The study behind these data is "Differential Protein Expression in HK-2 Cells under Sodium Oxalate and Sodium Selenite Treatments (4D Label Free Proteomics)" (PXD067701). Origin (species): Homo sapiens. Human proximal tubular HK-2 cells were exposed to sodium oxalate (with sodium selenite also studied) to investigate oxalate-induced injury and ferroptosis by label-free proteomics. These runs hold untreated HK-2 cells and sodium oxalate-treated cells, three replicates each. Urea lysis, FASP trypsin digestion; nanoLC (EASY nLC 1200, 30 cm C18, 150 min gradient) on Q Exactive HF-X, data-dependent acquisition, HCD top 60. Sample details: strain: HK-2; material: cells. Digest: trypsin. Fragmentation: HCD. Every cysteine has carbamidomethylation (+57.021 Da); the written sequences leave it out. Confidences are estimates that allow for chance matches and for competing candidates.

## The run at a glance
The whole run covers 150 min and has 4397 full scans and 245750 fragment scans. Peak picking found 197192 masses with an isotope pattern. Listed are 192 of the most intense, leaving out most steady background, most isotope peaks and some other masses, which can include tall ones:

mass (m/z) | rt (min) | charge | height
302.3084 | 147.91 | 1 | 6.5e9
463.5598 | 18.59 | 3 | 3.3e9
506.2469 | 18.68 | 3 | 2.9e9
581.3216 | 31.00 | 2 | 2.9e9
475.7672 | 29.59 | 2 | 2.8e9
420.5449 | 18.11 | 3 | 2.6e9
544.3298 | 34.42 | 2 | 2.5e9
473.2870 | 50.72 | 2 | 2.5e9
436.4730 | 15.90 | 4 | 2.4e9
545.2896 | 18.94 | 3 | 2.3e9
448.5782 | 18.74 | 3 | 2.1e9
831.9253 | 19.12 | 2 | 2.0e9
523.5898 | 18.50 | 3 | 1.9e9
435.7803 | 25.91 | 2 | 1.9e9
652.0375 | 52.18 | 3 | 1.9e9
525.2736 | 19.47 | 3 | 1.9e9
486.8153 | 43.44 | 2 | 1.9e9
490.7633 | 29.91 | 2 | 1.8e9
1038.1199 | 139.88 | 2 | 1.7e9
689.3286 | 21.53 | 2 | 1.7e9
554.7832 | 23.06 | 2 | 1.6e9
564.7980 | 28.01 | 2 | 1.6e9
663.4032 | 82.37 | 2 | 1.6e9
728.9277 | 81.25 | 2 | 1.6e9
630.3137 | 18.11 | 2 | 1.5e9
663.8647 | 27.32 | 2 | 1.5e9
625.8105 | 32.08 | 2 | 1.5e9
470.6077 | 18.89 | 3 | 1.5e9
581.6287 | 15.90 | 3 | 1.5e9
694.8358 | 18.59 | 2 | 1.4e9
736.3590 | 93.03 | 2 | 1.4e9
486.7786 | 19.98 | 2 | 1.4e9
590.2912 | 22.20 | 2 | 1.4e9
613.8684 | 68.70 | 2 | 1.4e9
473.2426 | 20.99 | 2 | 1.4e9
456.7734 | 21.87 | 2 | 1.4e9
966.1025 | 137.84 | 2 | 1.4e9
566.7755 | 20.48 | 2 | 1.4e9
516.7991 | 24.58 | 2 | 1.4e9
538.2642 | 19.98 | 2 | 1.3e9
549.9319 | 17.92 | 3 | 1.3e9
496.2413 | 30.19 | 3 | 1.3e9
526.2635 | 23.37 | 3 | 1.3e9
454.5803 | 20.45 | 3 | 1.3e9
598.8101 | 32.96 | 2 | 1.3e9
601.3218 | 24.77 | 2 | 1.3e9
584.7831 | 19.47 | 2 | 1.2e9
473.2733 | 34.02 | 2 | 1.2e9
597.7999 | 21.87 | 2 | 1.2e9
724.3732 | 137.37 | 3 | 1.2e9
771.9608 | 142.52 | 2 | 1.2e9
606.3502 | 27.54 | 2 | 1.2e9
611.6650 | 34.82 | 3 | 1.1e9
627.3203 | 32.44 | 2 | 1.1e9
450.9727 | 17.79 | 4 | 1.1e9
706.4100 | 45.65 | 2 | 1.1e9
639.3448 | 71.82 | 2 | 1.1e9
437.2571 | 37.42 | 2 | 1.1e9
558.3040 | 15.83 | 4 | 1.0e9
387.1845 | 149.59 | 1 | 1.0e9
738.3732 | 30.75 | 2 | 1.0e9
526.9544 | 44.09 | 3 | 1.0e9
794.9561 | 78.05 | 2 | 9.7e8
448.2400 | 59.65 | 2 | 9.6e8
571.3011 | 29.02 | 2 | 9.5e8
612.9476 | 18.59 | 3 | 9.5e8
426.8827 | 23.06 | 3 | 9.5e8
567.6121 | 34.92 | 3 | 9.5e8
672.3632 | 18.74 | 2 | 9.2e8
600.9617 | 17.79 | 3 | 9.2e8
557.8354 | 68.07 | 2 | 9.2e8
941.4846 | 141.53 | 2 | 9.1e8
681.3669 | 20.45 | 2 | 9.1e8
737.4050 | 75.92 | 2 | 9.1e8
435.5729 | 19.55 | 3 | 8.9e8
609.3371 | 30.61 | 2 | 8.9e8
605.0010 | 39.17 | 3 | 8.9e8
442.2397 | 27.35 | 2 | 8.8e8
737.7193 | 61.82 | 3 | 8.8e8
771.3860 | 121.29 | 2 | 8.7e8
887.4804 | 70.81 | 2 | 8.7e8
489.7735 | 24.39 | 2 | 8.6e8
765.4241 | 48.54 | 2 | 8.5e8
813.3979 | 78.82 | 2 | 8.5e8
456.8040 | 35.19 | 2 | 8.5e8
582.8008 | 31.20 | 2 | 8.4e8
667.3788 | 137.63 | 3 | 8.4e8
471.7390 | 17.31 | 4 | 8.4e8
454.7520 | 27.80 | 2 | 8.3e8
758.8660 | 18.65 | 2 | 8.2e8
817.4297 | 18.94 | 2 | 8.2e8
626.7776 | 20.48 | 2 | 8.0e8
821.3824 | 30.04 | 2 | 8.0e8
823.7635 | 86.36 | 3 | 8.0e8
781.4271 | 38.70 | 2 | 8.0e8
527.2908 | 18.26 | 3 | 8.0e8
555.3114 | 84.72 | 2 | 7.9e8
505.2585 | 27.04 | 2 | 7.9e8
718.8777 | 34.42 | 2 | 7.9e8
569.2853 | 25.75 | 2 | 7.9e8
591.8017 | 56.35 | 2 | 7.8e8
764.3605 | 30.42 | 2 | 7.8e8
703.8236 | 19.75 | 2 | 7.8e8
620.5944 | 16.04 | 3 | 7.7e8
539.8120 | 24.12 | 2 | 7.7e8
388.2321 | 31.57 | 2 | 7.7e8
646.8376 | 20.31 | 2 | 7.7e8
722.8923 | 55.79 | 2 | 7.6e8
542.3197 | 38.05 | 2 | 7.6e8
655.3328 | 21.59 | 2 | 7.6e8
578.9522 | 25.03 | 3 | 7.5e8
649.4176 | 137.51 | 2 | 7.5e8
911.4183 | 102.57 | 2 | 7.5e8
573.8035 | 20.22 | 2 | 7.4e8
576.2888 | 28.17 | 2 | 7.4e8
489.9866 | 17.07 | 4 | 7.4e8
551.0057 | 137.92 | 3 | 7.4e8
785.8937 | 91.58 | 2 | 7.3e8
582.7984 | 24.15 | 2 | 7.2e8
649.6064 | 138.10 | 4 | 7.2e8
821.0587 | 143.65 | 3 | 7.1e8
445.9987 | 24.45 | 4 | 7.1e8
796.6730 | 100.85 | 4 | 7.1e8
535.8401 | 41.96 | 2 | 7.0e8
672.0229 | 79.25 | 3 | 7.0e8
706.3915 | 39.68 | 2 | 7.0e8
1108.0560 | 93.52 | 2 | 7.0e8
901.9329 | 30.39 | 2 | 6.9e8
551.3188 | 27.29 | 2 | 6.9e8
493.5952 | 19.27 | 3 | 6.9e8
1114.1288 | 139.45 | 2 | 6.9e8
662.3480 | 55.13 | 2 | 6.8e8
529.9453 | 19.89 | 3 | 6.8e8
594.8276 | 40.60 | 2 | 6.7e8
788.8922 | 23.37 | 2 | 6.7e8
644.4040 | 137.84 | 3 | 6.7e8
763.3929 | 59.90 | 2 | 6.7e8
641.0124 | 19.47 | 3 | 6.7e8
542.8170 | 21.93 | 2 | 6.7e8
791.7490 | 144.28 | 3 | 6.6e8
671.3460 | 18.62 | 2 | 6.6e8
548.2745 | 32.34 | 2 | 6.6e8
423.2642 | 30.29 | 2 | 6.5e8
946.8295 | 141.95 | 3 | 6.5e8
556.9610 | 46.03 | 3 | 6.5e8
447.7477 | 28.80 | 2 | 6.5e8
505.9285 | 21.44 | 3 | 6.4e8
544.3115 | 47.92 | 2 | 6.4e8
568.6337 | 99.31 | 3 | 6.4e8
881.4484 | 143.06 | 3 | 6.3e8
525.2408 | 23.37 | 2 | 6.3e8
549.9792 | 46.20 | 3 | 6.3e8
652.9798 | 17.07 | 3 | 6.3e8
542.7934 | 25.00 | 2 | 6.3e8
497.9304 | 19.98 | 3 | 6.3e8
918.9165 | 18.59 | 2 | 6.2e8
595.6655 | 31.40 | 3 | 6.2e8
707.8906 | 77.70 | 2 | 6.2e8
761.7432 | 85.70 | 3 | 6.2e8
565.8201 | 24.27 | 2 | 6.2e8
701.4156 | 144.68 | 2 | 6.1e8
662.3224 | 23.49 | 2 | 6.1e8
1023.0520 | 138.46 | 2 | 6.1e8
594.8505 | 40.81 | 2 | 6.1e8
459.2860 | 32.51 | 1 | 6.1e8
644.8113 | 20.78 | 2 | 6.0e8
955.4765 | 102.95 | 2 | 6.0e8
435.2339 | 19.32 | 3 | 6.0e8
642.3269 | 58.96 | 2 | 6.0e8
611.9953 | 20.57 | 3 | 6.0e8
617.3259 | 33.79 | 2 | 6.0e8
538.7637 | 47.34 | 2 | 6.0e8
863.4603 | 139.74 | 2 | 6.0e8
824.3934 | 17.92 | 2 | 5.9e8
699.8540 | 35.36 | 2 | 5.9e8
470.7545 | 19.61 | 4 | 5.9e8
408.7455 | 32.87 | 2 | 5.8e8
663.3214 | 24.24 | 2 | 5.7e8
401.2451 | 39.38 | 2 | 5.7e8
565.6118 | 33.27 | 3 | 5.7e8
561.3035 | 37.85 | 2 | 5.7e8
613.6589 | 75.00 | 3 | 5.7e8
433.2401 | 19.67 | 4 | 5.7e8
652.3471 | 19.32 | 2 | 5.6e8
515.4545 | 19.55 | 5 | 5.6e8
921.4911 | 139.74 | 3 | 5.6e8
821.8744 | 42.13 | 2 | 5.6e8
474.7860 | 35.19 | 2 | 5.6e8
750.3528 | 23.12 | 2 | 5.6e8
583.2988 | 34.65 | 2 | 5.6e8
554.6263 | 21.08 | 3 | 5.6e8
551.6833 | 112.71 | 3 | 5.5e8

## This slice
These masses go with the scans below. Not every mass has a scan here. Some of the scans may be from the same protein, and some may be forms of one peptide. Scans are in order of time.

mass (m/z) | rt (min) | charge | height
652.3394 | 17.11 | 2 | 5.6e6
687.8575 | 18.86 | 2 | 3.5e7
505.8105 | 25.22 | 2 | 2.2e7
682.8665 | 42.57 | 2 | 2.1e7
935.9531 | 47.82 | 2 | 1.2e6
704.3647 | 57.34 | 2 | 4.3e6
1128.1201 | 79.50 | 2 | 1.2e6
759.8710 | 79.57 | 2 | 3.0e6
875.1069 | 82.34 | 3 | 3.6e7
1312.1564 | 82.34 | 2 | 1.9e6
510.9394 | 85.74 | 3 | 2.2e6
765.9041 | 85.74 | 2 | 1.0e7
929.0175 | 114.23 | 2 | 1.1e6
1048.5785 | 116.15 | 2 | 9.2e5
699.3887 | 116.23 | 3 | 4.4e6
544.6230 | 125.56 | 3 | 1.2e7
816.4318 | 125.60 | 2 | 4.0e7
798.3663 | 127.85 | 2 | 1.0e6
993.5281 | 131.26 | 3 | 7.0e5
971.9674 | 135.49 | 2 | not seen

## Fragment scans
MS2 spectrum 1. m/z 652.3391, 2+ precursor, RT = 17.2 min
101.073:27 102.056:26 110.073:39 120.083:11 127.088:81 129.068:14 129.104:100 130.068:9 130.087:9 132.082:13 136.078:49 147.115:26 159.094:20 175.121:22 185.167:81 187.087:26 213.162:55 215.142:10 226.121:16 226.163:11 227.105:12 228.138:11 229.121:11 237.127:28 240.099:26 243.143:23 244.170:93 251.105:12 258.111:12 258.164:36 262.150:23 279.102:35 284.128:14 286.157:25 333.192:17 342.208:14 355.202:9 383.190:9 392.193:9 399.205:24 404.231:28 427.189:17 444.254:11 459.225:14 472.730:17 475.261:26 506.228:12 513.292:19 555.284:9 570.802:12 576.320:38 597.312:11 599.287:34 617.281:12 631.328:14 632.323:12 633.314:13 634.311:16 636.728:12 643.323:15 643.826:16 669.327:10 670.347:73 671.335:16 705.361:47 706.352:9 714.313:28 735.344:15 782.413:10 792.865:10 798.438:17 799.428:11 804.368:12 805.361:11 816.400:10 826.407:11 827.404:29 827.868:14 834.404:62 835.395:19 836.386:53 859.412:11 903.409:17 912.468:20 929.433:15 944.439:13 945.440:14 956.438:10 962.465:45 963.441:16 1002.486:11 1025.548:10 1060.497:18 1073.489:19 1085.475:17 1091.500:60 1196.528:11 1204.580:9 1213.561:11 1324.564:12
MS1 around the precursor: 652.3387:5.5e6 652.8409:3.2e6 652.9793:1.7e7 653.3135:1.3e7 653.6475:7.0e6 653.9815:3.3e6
Suggested sequence: VLEQEETAAASR (confident, 99%)
From: Band 4.1-like protein 3 (EPB41L3, Q9Y2J2)
Fragment assignments: 101.073 immonium Q, 102.056 immonium E, 175.121 y1, 185.167 a2, 213.162 b2, 262.150 y2, 333.192 y3, 342.208 b3, 404.231 y4, 472.730 y9-18^2, 475.261 y5, 576.320 y6, 643.323 prec-18^2, 643.826 prec-17^2, 705.361 y7, 816.400 y8-18, 834.404 y8, 945.440 y9-17, 962.465 y9, 1073.489 y10-18, 1091.500 y10, 1204.580 y11

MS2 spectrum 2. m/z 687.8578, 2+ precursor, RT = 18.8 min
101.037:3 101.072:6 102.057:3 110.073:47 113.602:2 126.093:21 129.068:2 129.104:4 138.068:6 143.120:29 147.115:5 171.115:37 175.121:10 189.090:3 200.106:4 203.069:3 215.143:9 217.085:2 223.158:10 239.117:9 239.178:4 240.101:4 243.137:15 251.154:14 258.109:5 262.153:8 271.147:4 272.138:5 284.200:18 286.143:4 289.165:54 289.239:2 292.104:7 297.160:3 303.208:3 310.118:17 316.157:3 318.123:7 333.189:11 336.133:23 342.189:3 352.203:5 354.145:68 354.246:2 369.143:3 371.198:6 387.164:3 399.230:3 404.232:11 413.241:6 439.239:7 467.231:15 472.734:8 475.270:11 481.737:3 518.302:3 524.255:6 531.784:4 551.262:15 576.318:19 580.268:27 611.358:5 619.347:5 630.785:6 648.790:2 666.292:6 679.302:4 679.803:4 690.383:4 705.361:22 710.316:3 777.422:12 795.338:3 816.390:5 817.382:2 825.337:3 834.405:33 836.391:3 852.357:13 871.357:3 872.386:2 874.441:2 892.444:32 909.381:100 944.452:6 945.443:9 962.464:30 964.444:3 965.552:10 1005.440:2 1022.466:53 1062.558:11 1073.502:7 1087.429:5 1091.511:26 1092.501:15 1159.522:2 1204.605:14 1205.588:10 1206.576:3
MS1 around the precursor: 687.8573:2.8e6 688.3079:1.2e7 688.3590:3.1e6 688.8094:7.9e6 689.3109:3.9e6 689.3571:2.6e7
Compared with scan 1, the neutral mass is about 71.04 Da heavier. The peaks in common include that scan's y4, y5, y6, y7, y8, y9, y10 and y11. Shifted by that mass: that scan's b2 to 284.200 (b3 here), b3 to 413.241 (b4 here).
Suggested sequence: AVLEQEETAAASR (confident, 99%)
From: Band 4.1-like protein 3 (EPB41L3, Q9Y2J2)
Fragment assignments: 101.072 immonium Q, 102.057 immonium E, 143.120 a2, 171.115 b2, 175.121 y1, 262.153 y2, 284.200 b3, 333.189 y3, 371.198 internal-LEQ, 404.232 y4, 413.241 b4, 472.734 y9-18^2, 475.270 y5, 481.737 y9^2, 576.318 y6, 705.361 y7, 816.390 y8-18, 817.382 y8-17, 834.405 y8, 944.452 y9-18, 945.443 y9-17, 962.464 y9, 1073.502 y10-18, 1091.511 y10, 1204.605 y11

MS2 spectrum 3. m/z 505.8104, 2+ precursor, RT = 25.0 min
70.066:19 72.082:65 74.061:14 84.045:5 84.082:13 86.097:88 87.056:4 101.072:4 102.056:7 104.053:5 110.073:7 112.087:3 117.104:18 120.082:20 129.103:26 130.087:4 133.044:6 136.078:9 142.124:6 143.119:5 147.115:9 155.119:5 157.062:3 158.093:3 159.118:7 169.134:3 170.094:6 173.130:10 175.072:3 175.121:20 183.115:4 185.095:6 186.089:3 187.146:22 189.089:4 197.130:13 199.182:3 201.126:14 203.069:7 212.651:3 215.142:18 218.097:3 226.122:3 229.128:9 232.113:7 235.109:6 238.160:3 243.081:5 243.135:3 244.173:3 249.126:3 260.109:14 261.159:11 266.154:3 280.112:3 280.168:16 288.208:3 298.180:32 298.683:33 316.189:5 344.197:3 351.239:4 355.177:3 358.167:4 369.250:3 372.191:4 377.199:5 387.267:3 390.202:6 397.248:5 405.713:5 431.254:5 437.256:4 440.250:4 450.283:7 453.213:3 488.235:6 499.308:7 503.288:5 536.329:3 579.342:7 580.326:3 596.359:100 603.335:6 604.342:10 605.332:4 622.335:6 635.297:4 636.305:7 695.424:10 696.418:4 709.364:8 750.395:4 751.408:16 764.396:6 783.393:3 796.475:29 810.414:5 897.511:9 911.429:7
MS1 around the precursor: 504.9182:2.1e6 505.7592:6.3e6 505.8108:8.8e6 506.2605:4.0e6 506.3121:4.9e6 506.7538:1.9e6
Suggested sequence: ITTVPPNLR (confident, 99%)
From: Interleukin enhancer-binding factor 2 (ILF2, Q12905)
Fragment assignments: 70.066 immonium P, 72.082 immonium V, 74.061 immonium T, 86.097 immonium L/I, 87.056 immonium N, 112.087 immonium R-17, 158.093 y1-17, 173.130 internal-TV-28, 175.121 y1, 183.115 internal-TV-18, 187.146 a2, 197.130 b2-18, 201.126 internal-TV, 215.142 b2, 288.208 y2, 298.180 b3-18, 298.683 y5^2, 316.189 b3, 397.248 b4-18, 499.308 y4, 579.342 y5-17, 596.359 y5, 695.424 y6, 796.475 y7, 897.511 y8

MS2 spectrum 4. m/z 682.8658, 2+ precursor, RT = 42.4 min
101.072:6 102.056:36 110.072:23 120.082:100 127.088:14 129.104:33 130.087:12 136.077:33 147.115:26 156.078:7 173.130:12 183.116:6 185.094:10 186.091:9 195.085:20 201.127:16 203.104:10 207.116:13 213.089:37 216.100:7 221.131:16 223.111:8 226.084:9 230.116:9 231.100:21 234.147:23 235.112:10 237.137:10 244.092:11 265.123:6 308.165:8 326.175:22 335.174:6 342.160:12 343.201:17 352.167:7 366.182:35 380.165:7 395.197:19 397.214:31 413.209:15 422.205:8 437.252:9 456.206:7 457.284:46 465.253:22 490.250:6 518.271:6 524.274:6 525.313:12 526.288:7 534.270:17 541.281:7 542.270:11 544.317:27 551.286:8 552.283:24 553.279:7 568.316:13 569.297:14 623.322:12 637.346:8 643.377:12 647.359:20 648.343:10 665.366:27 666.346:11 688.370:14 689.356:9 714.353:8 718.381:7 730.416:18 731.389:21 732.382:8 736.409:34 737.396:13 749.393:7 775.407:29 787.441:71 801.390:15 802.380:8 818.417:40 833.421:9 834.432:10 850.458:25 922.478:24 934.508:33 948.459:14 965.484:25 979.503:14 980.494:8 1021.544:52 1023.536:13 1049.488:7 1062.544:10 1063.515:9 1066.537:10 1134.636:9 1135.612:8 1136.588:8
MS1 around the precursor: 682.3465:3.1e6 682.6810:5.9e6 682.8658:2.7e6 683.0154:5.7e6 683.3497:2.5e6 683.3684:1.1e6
Suggested sequence: ETISFGSVSPGGVK (confident, 99%)
From: Band 4.1-like protein 3 (EPB41L3, Q9Y2J2)
Fragment assignments: 102.056 a1, 120.082 immonium F, 129.104 y1-18, 130.087 y1-17, 147.115 y1, 203.104 a2, 213.089 b2-18, 231.100 b2, 326.175 b3-18, 343.201 y4-17, 413.209 b4-18, 457.284 y5, 544.317 y6, 643.377 y7, 730.416 y8, 787.441 y9, 934.508 y10, 1021.544 y11, 1134.636 y12

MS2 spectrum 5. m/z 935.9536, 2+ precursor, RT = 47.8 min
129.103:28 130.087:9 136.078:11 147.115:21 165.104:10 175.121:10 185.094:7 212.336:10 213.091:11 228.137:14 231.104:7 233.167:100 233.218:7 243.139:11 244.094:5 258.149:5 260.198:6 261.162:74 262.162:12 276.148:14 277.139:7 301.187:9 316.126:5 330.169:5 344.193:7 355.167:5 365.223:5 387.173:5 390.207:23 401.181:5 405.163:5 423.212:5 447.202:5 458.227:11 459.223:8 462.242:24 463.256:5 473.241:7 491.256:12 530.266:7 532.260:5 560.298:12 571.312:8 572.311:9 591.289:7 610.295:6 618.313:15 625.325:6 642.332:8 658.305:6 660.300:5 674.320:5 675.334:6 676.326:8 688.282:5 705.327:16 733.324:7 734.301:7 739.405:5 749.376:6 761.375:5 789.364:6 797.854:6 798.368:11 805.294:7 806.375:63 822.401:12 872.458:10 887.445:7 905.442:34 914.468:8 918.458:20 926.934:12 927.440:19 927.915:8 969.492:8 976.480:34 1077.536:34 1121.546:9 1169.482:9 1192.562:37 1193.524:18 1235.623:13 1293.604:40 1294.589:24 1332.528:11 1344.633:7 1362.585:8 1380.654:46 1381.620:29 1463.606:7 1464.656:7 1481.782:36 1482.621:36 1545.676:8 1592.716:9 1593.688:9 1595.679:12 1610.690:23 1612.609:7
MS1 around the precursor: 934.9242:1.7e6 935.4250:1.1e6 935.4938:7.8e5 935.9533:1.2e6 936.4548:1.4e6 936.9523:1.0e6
Suggested sequence: FLETSTDTAVTNEWEK (confident, 99%)
From: Band 4.1-like protein 3 (EPB41L3, Q9Y2J2)
Fragment assignments: 129.103 y1-18, 130.087 y1-17, 147.115 y1, 233.167 a2, 244.094 internal-NE, 258.149 y2-18, 261.162 b2, 390.207 b3, 405.163 internal-TSTD, 462.242 y3, 473.241 b4-18, 491.256 b4, 530.266 y9-18^2, 591.289 y4, 705.327 y5, 789.364 y6-17, 806.375 y6, 887.445 y7-18, 905.442 y7, 926.934 prec-18^2, 927.440 prec-17^2, 976.480 y8, 1077.536 y9, 1192.562 y10, 1293.604 y11, 1380.654 y12, 1464.656 y13-17, 1592.716 y14-18, 1593.688 y14-17

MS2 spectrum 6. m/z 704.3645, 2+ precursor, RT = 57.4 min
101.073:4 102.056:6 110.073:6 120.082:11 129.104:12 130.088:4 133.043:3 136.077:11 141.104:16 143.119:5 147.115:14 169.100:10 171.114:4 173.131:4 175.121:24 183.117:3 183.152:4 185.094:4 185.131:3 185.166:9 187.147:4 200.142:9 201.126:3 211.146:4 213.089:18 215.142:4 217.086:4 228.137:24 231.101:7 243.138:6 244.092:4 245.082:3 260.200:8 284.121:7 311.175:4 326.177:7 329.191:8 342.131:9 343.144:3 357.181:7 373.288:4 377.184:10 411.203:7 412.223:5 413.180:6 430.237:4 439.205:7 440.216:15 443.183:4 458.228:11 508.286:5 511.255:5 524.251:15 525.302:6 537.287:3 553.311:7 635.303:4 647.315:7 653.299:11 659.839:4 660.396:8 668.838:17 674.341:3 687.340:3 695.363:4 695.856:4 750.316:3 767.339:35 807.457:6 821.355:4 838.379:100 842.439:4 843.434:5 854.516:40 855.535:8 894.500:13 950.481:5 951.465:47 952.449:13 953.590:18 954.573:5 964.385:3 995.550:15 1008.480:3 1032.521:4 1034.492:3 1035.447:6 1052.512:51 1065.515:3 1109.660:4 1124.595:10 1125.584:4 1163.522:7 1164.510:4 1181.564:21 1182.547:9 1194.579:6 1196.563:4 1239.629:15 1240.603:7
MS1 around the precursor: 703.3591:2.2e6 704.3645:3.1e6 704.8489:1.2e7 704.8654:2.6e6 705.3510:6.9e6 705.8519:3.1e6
Suggested sequence: APDETSFSEALLK (confident, 99%)
From: Interleukin enhancer-binding factor 2 (ILF2, Q12905)
Fragment assignments: 102.056 immonium E, 120.082 immonium F, 129.104 y1-18, 130.088 y1-17, 141.104 a2, 147.115 y1, 169.100 b2, 260.200 y2, 284.121 b3, 373.288 y3, 659.839 y12-18^2, 660.396 y6, 668.838 y12^2, 695.363 prec-18^2, 695.856 prec-17^2, 807.457 y7, 894.500 y8, 964.385 b9, 995.550 y9, 1035.447 b10, 1124.595 y10, 1239.629 y11

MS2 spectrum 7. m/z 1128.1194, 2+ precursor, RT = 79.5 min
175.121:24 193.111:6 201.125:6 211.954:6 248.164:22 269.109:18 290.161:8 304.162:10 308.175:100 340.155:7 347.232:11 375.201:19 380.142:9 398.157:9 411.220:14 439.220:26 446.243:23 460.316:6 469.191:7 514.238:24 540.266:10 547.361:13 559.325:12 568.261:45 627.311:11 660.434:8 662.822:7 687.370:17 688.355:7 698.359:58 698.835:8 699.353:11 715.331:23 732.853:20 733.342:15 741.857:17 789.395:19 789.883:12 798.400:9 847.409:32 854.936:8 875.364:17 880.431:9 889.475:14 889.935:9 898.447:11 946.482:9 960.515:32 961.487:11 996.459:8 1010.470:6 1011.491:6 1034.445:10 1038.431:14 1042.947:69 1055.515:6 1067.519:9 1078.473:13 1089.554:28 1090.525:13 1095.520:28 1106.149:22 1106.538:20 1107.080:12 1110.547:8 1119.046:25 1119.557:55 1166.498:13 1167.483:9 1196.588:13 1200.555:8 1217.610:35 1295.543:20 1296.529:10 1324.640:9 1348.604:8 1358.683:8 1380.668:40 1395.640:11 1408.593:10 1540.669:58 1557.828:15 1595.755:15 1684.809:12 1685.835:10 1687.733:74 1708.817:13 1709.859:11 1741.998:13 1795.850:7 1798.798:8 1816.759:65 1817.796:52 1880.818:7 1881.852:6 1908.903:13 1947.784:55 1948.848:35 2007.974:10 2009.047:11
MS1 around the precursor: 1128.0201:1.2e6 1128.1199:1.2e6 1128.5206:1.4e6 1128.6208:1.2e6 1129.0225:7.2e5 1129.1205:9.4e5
Suggested sequence: RNQDLAPNSAEQASILSLVTK (confident, 99%)
From: Interleukin enhancer-binding factor 2 (ILF2, Q12905)
Fragment assignments: 248.164 y2, 347.232 y3, 460.316 y4, 514.238 b4, 627.311 b5, 660.434 y6, 662.822 b12^2, 698.359 b6, 732.853 b14-18^2, 733.342 b14-17^2, 741.857 b14^2, 789.395 b15-18^2, 789.883 b15-17^2, 798.400 b15^2, 854.936 b16^2, 889.935 b17-17^2, 898.447 b17^2, 946.482 b18-17^2, 1067.519 b10, 1196.588 b11, 1324.640 b12, 1395.640 b13, 1557.828 y15, 1595.755 b15, 1741.998 y17

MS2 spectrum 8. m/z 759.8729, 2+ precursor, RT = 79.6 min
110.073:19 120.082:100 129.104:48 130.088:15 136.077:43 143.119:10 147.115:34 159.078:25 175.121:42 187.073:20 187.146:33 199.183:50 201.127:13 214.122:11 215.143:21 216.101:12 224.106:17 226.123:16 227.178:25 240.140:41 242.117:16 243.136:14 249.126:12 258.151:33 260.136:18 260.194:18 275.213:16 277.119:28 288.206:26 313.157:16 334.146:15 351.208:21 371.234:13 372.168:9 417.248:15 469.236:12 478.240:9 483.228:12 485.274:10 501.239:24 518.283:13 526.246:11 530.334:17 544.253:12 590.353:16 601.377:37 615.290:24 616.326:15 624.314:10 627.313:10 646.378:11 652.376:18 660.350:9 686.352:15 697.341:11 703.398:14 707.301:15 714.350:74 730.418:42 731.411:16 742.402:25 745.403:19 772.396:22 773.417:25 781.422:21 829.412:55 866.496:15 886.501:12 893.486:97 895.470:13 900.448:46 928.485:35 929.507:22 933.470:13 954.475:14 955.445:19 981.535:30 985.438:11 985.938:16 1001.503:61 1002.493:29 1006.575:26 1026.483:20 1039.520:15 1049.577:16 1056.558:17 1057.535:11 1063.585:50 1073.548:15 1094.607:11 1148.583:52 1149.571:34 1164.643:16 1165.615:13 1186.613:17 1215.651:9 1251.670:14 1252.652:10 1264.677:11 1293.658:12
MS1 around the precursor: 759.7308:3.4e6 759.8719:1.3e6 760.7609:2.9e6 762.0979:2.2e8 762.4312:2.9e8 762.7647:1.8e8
Suggested sequence: GEFEQFESTIGFK (fairly confident, 90%)
From: Band 4.1-like protein 3 (EPB41L3, Q9Y2J2)
Fragment assignments: 120.082 immonium F, 129.104 y1-18, 130.088 y1-17, 147.115 y1, 159.078 a2, 187.073 b2, 334.146 b3, 351.208 y3, 652.376 y6, 781.422 y7, 928.485 y8, 1039.520 y9-17, 1056.558 y9

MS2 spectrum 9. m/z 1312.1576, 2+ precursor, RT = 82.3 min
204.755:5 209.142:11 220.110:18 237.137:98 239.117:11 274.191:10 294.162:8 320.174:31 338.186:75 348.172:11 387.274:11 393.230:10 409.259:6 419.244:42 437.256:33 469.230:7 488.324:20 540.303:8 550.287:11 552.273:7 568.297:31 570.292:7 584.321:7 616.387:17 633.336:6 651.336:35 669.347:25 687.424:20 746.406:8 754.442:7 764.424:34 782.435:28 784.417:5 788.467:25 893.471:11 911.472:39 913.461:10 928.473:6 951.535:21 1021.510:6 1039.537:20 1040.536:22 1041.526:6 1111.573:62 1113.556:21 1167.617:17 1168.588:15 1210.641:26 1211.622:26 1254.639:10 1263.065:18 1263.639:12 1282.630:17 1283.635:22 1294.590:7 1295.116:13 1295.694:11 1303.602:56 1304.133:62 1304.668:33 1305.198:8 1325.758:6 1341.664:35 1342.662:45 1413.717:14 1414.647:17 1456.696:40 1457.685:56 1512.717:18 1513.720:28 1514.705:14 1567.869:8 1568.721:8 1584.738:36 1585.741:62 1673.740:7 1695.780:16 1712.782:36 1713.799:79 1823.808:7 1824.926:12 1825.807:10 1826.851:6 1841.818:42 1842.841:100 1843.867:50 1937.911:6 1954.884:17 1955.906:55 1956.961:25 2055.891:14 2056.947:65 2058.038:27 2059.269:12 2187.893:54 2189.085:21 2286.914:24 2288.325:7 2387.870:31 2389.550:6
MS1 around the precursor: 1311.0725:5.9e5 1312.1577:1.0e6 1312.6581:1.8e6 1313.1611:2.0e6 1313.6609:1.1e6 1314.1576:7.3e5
Suggested sequence: VHTVMTLEQQDMVCYTAQTLVR (confident, 99%)
From: Interleukin enhancer-binding factor 2 (ILF2, Q12905)
Fragment assignments: 209.142 a2, 237.137 b2, 239.117 internal-HT, 274.191 y2, 320.174 b3-18, 338.186 b3, 387.274 y3, 409.259 a4, 419.244 b4-18, 437.256 b4, 469.230 internal-HTVM, 488.324 y4, 540.303 a5, 550.287 b5-18, 568.297 b5, 616.387 y5, 651.336 b6-18, 669.347 b6, 687.424 y6, 764.424 b7-18, 782.435 b7, 788.467 y7, 893.471 b8-18, 911.472 b8, 951.535 y8, 1021.510 b9-18, 1039.537 b9, 1040.536 b9 13C, 1111.573 y9, 1167.617 b10, 1210.641 y10, 1282.630 b11, 1283.635 b11 13C, 1341.664 y11, 1342.662 y11 13C, 1456.696 y12, 1512.717 b13, 1513.720 b13 13C, 1584.738 y13, 1585.741 y13 13C, 1695.780 y14-17, 1937.911 y16-17

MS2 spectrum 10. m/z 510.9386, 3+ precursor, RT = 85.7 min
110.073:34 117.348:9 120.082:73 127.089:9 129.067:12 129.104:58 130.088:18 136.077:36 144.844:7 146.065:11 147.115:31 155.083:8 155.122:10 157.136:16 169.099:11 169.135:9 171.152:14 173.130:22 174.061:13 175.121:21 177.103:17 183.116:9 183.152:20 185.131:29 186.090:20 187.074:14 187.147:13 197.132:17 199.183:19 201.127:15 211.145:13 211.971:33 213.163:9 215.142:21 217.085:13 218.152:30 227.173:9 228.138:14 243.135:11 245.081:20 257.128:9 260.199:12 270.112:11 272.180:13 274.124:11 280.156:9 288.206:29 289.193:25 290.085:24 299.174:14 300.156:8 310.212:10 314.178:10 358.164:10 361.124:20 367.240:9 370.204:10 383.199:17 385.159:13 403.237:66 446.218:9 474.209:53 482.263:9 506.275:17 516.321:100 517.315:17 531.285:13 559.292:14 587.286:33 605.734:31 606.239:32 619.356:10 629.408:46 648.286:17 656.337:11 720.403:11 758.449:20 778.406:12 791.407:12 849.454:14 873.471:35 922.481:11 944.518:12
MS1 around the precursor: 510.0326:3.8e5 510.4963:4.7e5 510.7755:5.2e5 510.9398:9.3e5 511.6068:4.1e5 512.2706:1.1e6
Suggested sequence: IAECLADELINAAK (confident, 99%)
From: Small ribosomal subunit protein uS7 (RPS5, P46782)
Fragment assignments: 129.104 y1-18, 130.088 y1-17, 147.115 y1, 157.136 a2, 185.131 b2, 201.127 y2-17, 218.152 y2, 257.128 internal-NAA, 289.193 y3, 299.174 internal-INA, 300.156 internal-LAD, 314.178 b3, 358.164 internal-DEL, 361.124 internal-AEC, 403.237 y4, 474.209 b4, 516.321 y5, 587.286 b5, 629.408 y6, 758.449 y7, 873.471 y8, 944.518 y9

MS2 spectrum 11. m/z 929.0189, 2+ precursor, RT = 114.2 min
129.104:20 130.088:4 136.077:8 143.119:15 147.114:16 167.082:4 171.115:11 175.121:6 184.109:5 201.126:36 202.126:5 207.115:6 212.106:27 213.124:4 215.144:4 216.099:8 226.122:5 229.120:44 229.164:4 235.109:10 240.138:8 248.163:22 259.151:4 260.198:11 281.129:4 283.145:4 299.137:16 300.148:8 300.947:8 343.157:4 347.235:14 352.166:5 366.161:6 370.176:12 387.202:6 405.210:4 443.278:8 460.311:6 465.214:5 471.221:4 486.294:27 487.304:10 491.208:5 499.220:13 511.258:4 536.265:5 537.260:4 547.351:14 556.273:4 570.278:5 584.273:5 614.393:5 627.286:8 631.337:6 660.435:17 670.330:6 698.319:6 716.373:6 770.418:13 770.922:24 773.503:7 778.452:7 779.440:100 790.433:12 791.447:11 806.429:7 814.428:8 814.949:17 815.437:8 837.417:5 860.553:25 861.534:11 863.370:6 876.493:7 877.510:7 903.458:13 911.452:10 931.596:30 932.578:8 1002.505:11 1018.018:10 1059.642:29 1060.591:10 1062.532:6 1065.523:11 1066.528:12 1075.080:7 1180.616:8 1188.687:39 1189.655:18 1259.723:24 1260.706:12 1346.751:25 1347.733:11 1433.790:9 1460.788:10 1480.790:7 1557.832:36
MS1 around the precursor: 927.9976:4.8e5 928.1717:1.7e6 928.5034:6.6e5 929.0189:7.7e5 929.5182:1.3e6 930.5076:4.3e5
Relative to scan 7, the neutral mass is about 398.20 Da lighter. Shared peaks include that scan's y2, y3, y4, y6 and y15.
Suggested sequence: DLAPNSAEQASILSLVTK (confident, 99%)
From: Interleukin enhancer-binding factor 2 (ILF2, Q12905)
Fragment assignments: 129.104 y1-18, 130.088 y1-17, 147.114 y1, 184.109 internal-PN-28, 201.126 a2, 212.106 internal-PN, 229.120 b2, 248.163 y2, 281.129 internal-PNS-18, 283.145 internal-APN, 299.137 internal-PNS, 347.235 y3, 370.176 internal-APNS, 443.278 y4-17, 460.311 y4, 499.220 internal-PNSAE, 511.258 b5, 547.351 y5, 660.435 y6, 770.418 y15-18^2, 770.922 y15-17^2, 773.503 y7, 779.440 y15^2, 806.429 y16-17^2, 814.949 y16^2, 860.553 y8, 931.596 y9, 1059.642 y10, 1188.687 y11, 1259.723 y12, 1346.751 y13, 1460.788 y14, 1557.832 y15

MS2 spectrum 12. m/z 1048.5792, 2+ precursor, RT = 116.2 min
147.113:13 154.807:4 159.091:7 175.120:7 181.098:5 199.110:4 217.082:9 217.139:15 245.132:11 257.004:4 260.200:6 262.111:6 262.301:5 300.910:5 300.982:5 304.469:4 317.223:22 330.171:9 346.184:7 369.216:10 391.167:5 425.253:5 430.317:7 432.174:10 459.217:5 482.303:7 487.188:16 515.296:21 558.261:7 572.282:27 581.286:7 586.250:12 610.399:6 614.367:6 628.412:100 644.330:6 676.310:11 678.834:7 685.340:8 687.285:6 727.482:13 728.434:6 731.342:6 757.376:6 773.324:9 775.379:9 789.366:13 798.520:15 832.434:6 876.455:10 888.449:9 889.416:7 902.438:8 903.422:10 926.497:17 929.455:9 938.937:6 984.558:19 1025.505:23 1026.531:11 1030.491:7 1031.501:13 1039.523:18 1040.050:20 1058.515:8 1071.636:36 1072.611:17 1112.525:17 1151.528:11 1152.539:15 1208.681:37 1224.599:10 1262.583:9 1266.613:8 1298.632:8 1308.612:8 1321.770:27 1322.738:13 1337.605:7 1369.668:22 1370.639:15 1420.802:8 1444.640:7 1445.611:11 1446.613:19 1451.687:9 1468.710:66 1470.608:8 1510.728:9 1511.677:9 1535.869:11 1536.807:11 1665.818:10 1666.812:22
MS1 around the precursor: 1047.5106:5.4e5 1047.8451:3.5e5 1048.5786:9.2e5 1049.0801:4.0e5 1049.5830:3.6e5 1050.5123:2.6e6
Suggested sequence: MITSQDVLHSWAVPTLGLK (confident, 99%)
From: Cytochrome c oxidase subunit 2 (MT-CO2, P00403)
Fragment assignments: 147.113 y1, 159.091 immonium W, 181.098 internal-PT-18, 199.110 internal-PT, 217.139 a2, 245.132 b2, 260.200 y2, 317.223 y3, 346.184 b3, 369.216 internal-AVPT, 432.174 internal-TSQD, 482.303 internal-PTLGL, 610.399 y6-18, 628.412 y6, 676.310 b6, 685.340 b12^2, 727.482 y7, 757.376 b7-18, 775.379 b7, 798.520 y8, 888.449 b8, 926.497 y17^2, 1025.505 b9, 1040.050 prec-17^2, 1071.636 y10, 1112.525 b10, 1208.681 y11, 1298.632 b11, 1321.770 y12, 1369.668 b12, 1451.687 b13-17, 1468.710 b13, 1535.869 y14, 1666.812 b15

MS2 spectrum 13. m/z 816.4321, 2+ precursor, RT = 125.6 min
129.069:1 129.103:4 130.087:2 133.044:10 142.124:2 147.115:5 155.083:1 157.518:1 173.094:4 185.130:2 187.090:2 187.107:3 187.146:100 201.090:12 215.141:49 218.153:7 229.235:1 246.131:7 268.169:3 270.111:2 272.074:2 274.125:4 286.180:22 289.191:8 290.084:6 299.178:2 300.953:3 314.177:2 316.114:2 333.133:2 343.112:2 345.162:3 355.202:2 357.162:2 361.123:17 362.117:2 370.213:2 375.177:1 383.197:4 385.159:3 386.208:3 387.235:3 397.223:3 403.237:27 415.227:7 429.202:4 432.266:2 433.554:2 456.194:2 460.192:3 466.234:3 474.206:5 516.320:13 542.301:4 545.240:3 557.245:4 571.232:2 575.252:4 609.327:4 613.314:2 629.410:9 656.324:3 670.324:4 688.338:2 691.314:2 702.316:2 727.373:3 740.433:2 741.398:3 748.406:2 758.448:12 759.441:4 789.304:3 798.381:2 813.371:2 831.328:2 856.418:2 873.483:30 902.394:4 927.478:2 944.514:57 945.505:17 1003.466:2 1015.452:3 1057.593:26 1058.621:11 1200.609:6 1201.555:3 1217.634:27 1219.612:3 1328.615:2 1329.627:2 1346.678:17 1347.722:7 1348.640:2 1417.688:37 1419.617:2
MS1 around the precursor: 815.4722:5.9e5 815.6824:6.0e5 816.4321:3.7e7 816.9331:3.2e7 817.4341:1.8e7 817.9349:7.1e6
Against scan 10, the neutral mass is about 101.06 Da heavier. Recurring here: scan 10's y2, y3, y4, y5, y6, y7, y8 and y9. Shifted by that mass: scan 10's b2 to 286.180 (b3 here), b3 to 415.227 (b4 here), b4 to 575.252 (b5 here), b5 to 688.338 (b6 here).
Suggested sequence: TIAECLADELINAAK (confident, 99%)
From: Small ribosomal subunit protein uS7 (RPS5, P46782)
Fragment assignments: 129.103 y1-18, 130.087 y1-17, 133.044 immonium C(cam), 147.115 y1, 173.094 internal-AE-28, 185.130 internal-IA, 187.146 a2, 201.090 internal-AE, 215.141 b2, 218.153 y2, 246.131 internal-CL-28, 268.169 b3-18, 272.074 internal-EC-18, 274.125 internal-CL, 286.180 b3, 289.191 y3, 290.084 internal-EC, 314.177 internal-IAE, 343.112 internal-AEC-18, 345.162 internal-CLA, 361.123 internal-AEC, 370.213 internal-INAA, 386.208 y4-17, 403.237 y4, 415.227 b4, 429.202 internal-LADE, 460.192 internal-CLAD, 474.206 internal-IAEC, 516.320 y5, 557.245 b5-18, 575.252 b5, 609.327 y11^2, 629.410 y6, 670.324 b6-18, 688.338 b6, 740.433 y7-18, 758.448 y7, 873.483 y8, 927.478 y9-17, 944.514 y9, 1003.466 b9, 1057.593 y10, 1200.609 y11-17, 1217.634 y11, 1346.678 y12

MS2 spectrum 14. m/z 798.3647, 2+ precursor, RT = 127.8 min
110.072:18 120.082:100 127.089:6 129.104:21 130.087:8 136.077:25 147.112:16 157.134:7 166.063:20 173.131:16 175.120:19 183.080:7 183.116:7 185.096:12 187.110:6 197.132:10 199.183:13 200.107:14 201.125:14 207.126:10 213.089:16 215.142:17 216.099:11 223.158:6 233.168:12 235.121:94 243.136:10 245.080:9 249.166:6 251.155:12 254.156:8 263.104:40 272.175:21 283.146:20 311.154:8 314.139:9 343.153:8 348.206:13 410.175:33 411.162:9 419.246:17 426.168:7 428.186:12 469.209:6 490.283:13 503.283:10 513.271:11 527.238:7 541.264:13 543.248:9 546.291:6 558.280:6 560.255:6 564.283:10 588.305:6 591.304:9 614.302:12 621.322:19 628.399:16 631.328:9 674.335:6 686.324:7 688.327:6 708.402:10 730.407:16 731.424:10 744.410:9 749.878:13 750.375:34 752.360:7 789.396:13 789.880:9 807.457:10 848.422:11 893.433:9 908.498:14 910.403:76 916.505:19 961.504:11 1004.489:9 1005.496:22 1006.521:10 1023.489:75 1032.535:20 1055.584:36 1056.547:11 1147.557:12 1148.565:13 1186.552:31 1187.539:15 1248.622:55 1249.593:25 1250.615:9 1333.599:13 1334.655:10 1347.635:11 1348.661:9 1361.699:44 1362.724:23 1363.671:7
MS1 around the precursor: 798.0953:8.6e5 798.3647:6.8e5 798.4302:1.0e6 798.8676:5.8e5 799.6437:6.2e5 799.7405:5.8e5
Suggested sequence: FDFYLCEMAFPR (confident, 99%)
From: Interleukin enhancer-binding factor 2 (ILF2, Q12905)
Fragment assignments: 120.082 immonium F, 136.077 immonium Y, 175.120 y1, 263.104 b2, 272.175 y2, 410.175 b3, 419.246 y3, 426.168 internal-DFY, 490.283 y4, 621.322 y5, 686.324 b5, 750.375 y6, 910.403 y7, 1023.489 y8, 1186.552 y9, 1333.599 y10

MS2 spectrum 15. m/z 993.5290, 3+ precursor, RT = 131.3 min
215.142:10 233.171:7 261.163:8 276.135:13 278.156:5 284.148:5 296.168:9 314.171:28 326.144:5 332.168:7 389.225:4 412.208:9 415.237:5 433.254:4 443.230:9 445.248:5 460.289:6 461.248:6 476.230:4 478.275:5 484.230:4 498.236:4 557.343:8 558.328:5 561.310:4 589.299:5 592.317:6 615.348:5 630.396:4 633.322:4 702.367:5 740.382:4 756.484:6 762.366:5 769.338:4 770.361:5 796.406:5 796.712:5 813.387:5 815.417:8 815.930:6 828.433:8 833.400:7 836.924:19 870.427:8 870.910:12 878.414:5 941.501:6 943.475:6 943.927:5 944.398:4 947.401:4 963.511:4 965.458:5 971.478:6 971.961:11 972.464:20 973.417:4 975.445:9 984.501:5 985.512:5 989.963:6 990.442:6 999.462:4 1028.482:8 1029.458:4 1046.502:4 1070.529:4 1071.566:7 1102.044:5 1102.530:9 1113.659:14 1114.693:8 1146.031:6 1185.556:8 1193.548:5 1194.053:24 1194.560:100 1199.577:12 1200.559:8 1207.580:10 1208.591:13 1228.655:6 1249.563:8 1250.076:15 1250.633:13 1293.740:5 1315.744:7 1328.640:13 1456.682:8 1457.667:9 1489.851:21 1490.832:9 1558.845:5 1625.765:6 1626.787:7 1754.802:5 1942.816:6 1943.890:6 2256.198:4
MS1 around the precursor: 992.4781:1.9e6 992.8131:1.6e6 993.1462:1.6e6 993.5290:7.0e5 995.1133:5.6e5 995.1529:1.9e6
Suggested sequence: TLVTMGYSTEHSISGVSDPFLQVQILR (tentative, 60%)
From: AP-1 complex subunit gamma-like 2 (AP1G2, O75843), if the peptide is right
Fragment assignments: 215.142 b2, 557.343 y9^2, 756.484 y6, 1046.502 b20-18^2, 1113.659 y9, 1208.591 y22-17^2, 1315.744 y11, 1558.845 y14

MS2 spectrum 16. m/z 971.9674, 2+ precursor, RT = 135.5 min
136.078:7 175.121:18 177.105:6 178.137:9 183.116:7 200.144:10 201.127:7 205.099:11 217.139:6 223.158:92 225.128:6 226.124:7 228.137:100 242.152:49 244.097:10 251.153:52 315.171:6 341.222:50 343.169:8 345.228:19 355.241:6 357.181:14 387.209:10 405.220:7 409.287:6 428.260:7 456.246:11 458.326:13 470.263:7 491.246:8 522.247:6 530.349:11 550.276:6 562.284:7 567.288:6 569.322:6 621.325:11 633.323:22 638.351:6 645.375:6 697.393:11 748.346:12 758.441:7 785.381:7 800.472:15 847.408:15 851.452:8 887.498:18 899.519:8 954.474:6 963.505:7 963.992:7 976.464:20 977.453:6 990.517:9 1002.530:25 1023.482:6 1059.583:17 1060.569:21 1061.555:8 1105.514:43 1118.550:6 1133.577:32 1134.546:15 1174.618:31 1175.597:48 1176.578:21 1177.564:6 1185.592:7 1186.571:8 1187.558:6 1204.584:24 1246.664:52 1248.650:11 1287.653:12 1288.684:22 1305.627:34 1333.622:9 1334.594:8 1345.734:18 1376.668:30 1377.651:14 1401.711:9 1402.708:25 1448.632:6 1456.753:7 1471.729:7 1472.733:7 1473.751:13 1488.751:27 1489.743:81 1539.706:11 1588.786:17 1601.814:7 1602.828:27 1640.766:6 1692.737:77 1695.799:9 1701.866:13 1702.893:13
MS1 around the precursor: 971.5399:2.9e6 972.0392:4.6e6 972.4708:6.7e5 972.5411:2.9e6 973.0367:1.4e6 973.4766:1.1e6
Compared with scan 14, the neutral mass is about 347.21 Da heavier. Shared peaks include scan 14's y1, y5, y8, y9 and y10.
Suggested sequence: HIPFDFYLCEMAFPR (leaning, 65%)
From: Interleukin enhancer-binding factor 2 (ILF2, Q12905), if the peptide is right
Fragment assignments: 136.078 immonium Y, 175.121 y1, 223.158 a2, 251.153 b2, 621.325 y5, 1023.482 y8, 1186.571 y9, 1333.622 y10, 1448.632 y11

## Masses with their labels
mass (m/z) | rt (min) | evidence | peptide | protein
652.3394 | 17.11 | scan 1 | VLEQEETAAASR | EPB41L3
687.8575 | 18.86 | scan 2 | AVLEQEETAAASR | EPB41L3
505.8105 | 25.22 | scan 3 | ITTVPPNLR | ILF2
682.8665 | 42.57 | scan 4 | ETISFGSVSPGGVK | EPB41L3
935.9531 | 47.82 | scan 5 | FLETSTDTAVTNEWEK | EPB41L3
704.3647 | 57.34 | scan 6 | APDETSFSEALLK | ILF2
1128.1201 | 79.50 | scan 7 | RNQDLAPNSAEQASILSLVTK | ILF2
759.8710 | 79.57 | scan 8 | GEFEQFESTIGFK | EPB41L3
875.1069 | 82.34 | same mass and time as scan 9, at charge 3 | VHTVMTLEQQDMVCYTAQTLVR | ILF2
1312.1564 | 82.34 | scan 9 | VHTVMTLEQQDMVCYTAQTLVR | ILF2
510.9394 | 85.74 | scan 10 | IAECLADELINAAK | RPS5
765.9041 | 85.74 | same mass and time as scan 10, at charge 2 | IAECLADELINAAK | RPS5
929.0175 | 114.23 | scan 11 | DLAPNSAEQASILSLVTK | ILF2
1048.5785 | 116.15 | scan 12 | MITSQDVLHSWAVPTLGLK | MT-CO2
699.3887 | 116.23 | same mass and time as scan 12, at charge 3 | MITSQDVLHSWAVPTLGLK | MT-CO2
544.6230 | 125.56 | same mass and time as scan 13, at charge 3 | TIAECLADELINAAK | RPS5
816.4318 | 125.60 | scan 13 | TIAECLADELINAAK | RPS5
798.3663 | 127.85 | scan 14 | FDFYLCEMAFPR | ILF2
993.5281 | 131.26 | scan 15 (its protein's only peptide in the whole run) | TLVTMGYSTEHSISGVSDPFLQVQILR (uncertain) | AP1G2, if the peptide is right (rests on one peptide)
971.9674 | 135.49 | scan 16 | HIPFDFYLCEMAFPR (uncertain) | ILF2, if the peptide is right

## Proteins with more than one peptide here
- Scans 1, 2, 4, 5 and 8: 5 peptides of Band 4.1-like protein 3 (EPB41L3, Q9Y2J2). These scans cover residues 354-366, 742-757, 912-924 and 954-967 of its 1087 residues.
- Scans 3, 6, 7, 9, 11 and 14: 6 peptides of Interleukin enhancer-binding factor 2 (ILF2, Q12905). These scans cover residues 32-43, 47-80, 177-185 and 298-319 of its 390 residues. Scan 16 may belong here too.
- Scans 10 and 13: 2 peptides of Small ribosomal subunit protein uS7 (RPS5, P46782). These scans cover residues 168-182 of its 204 residues.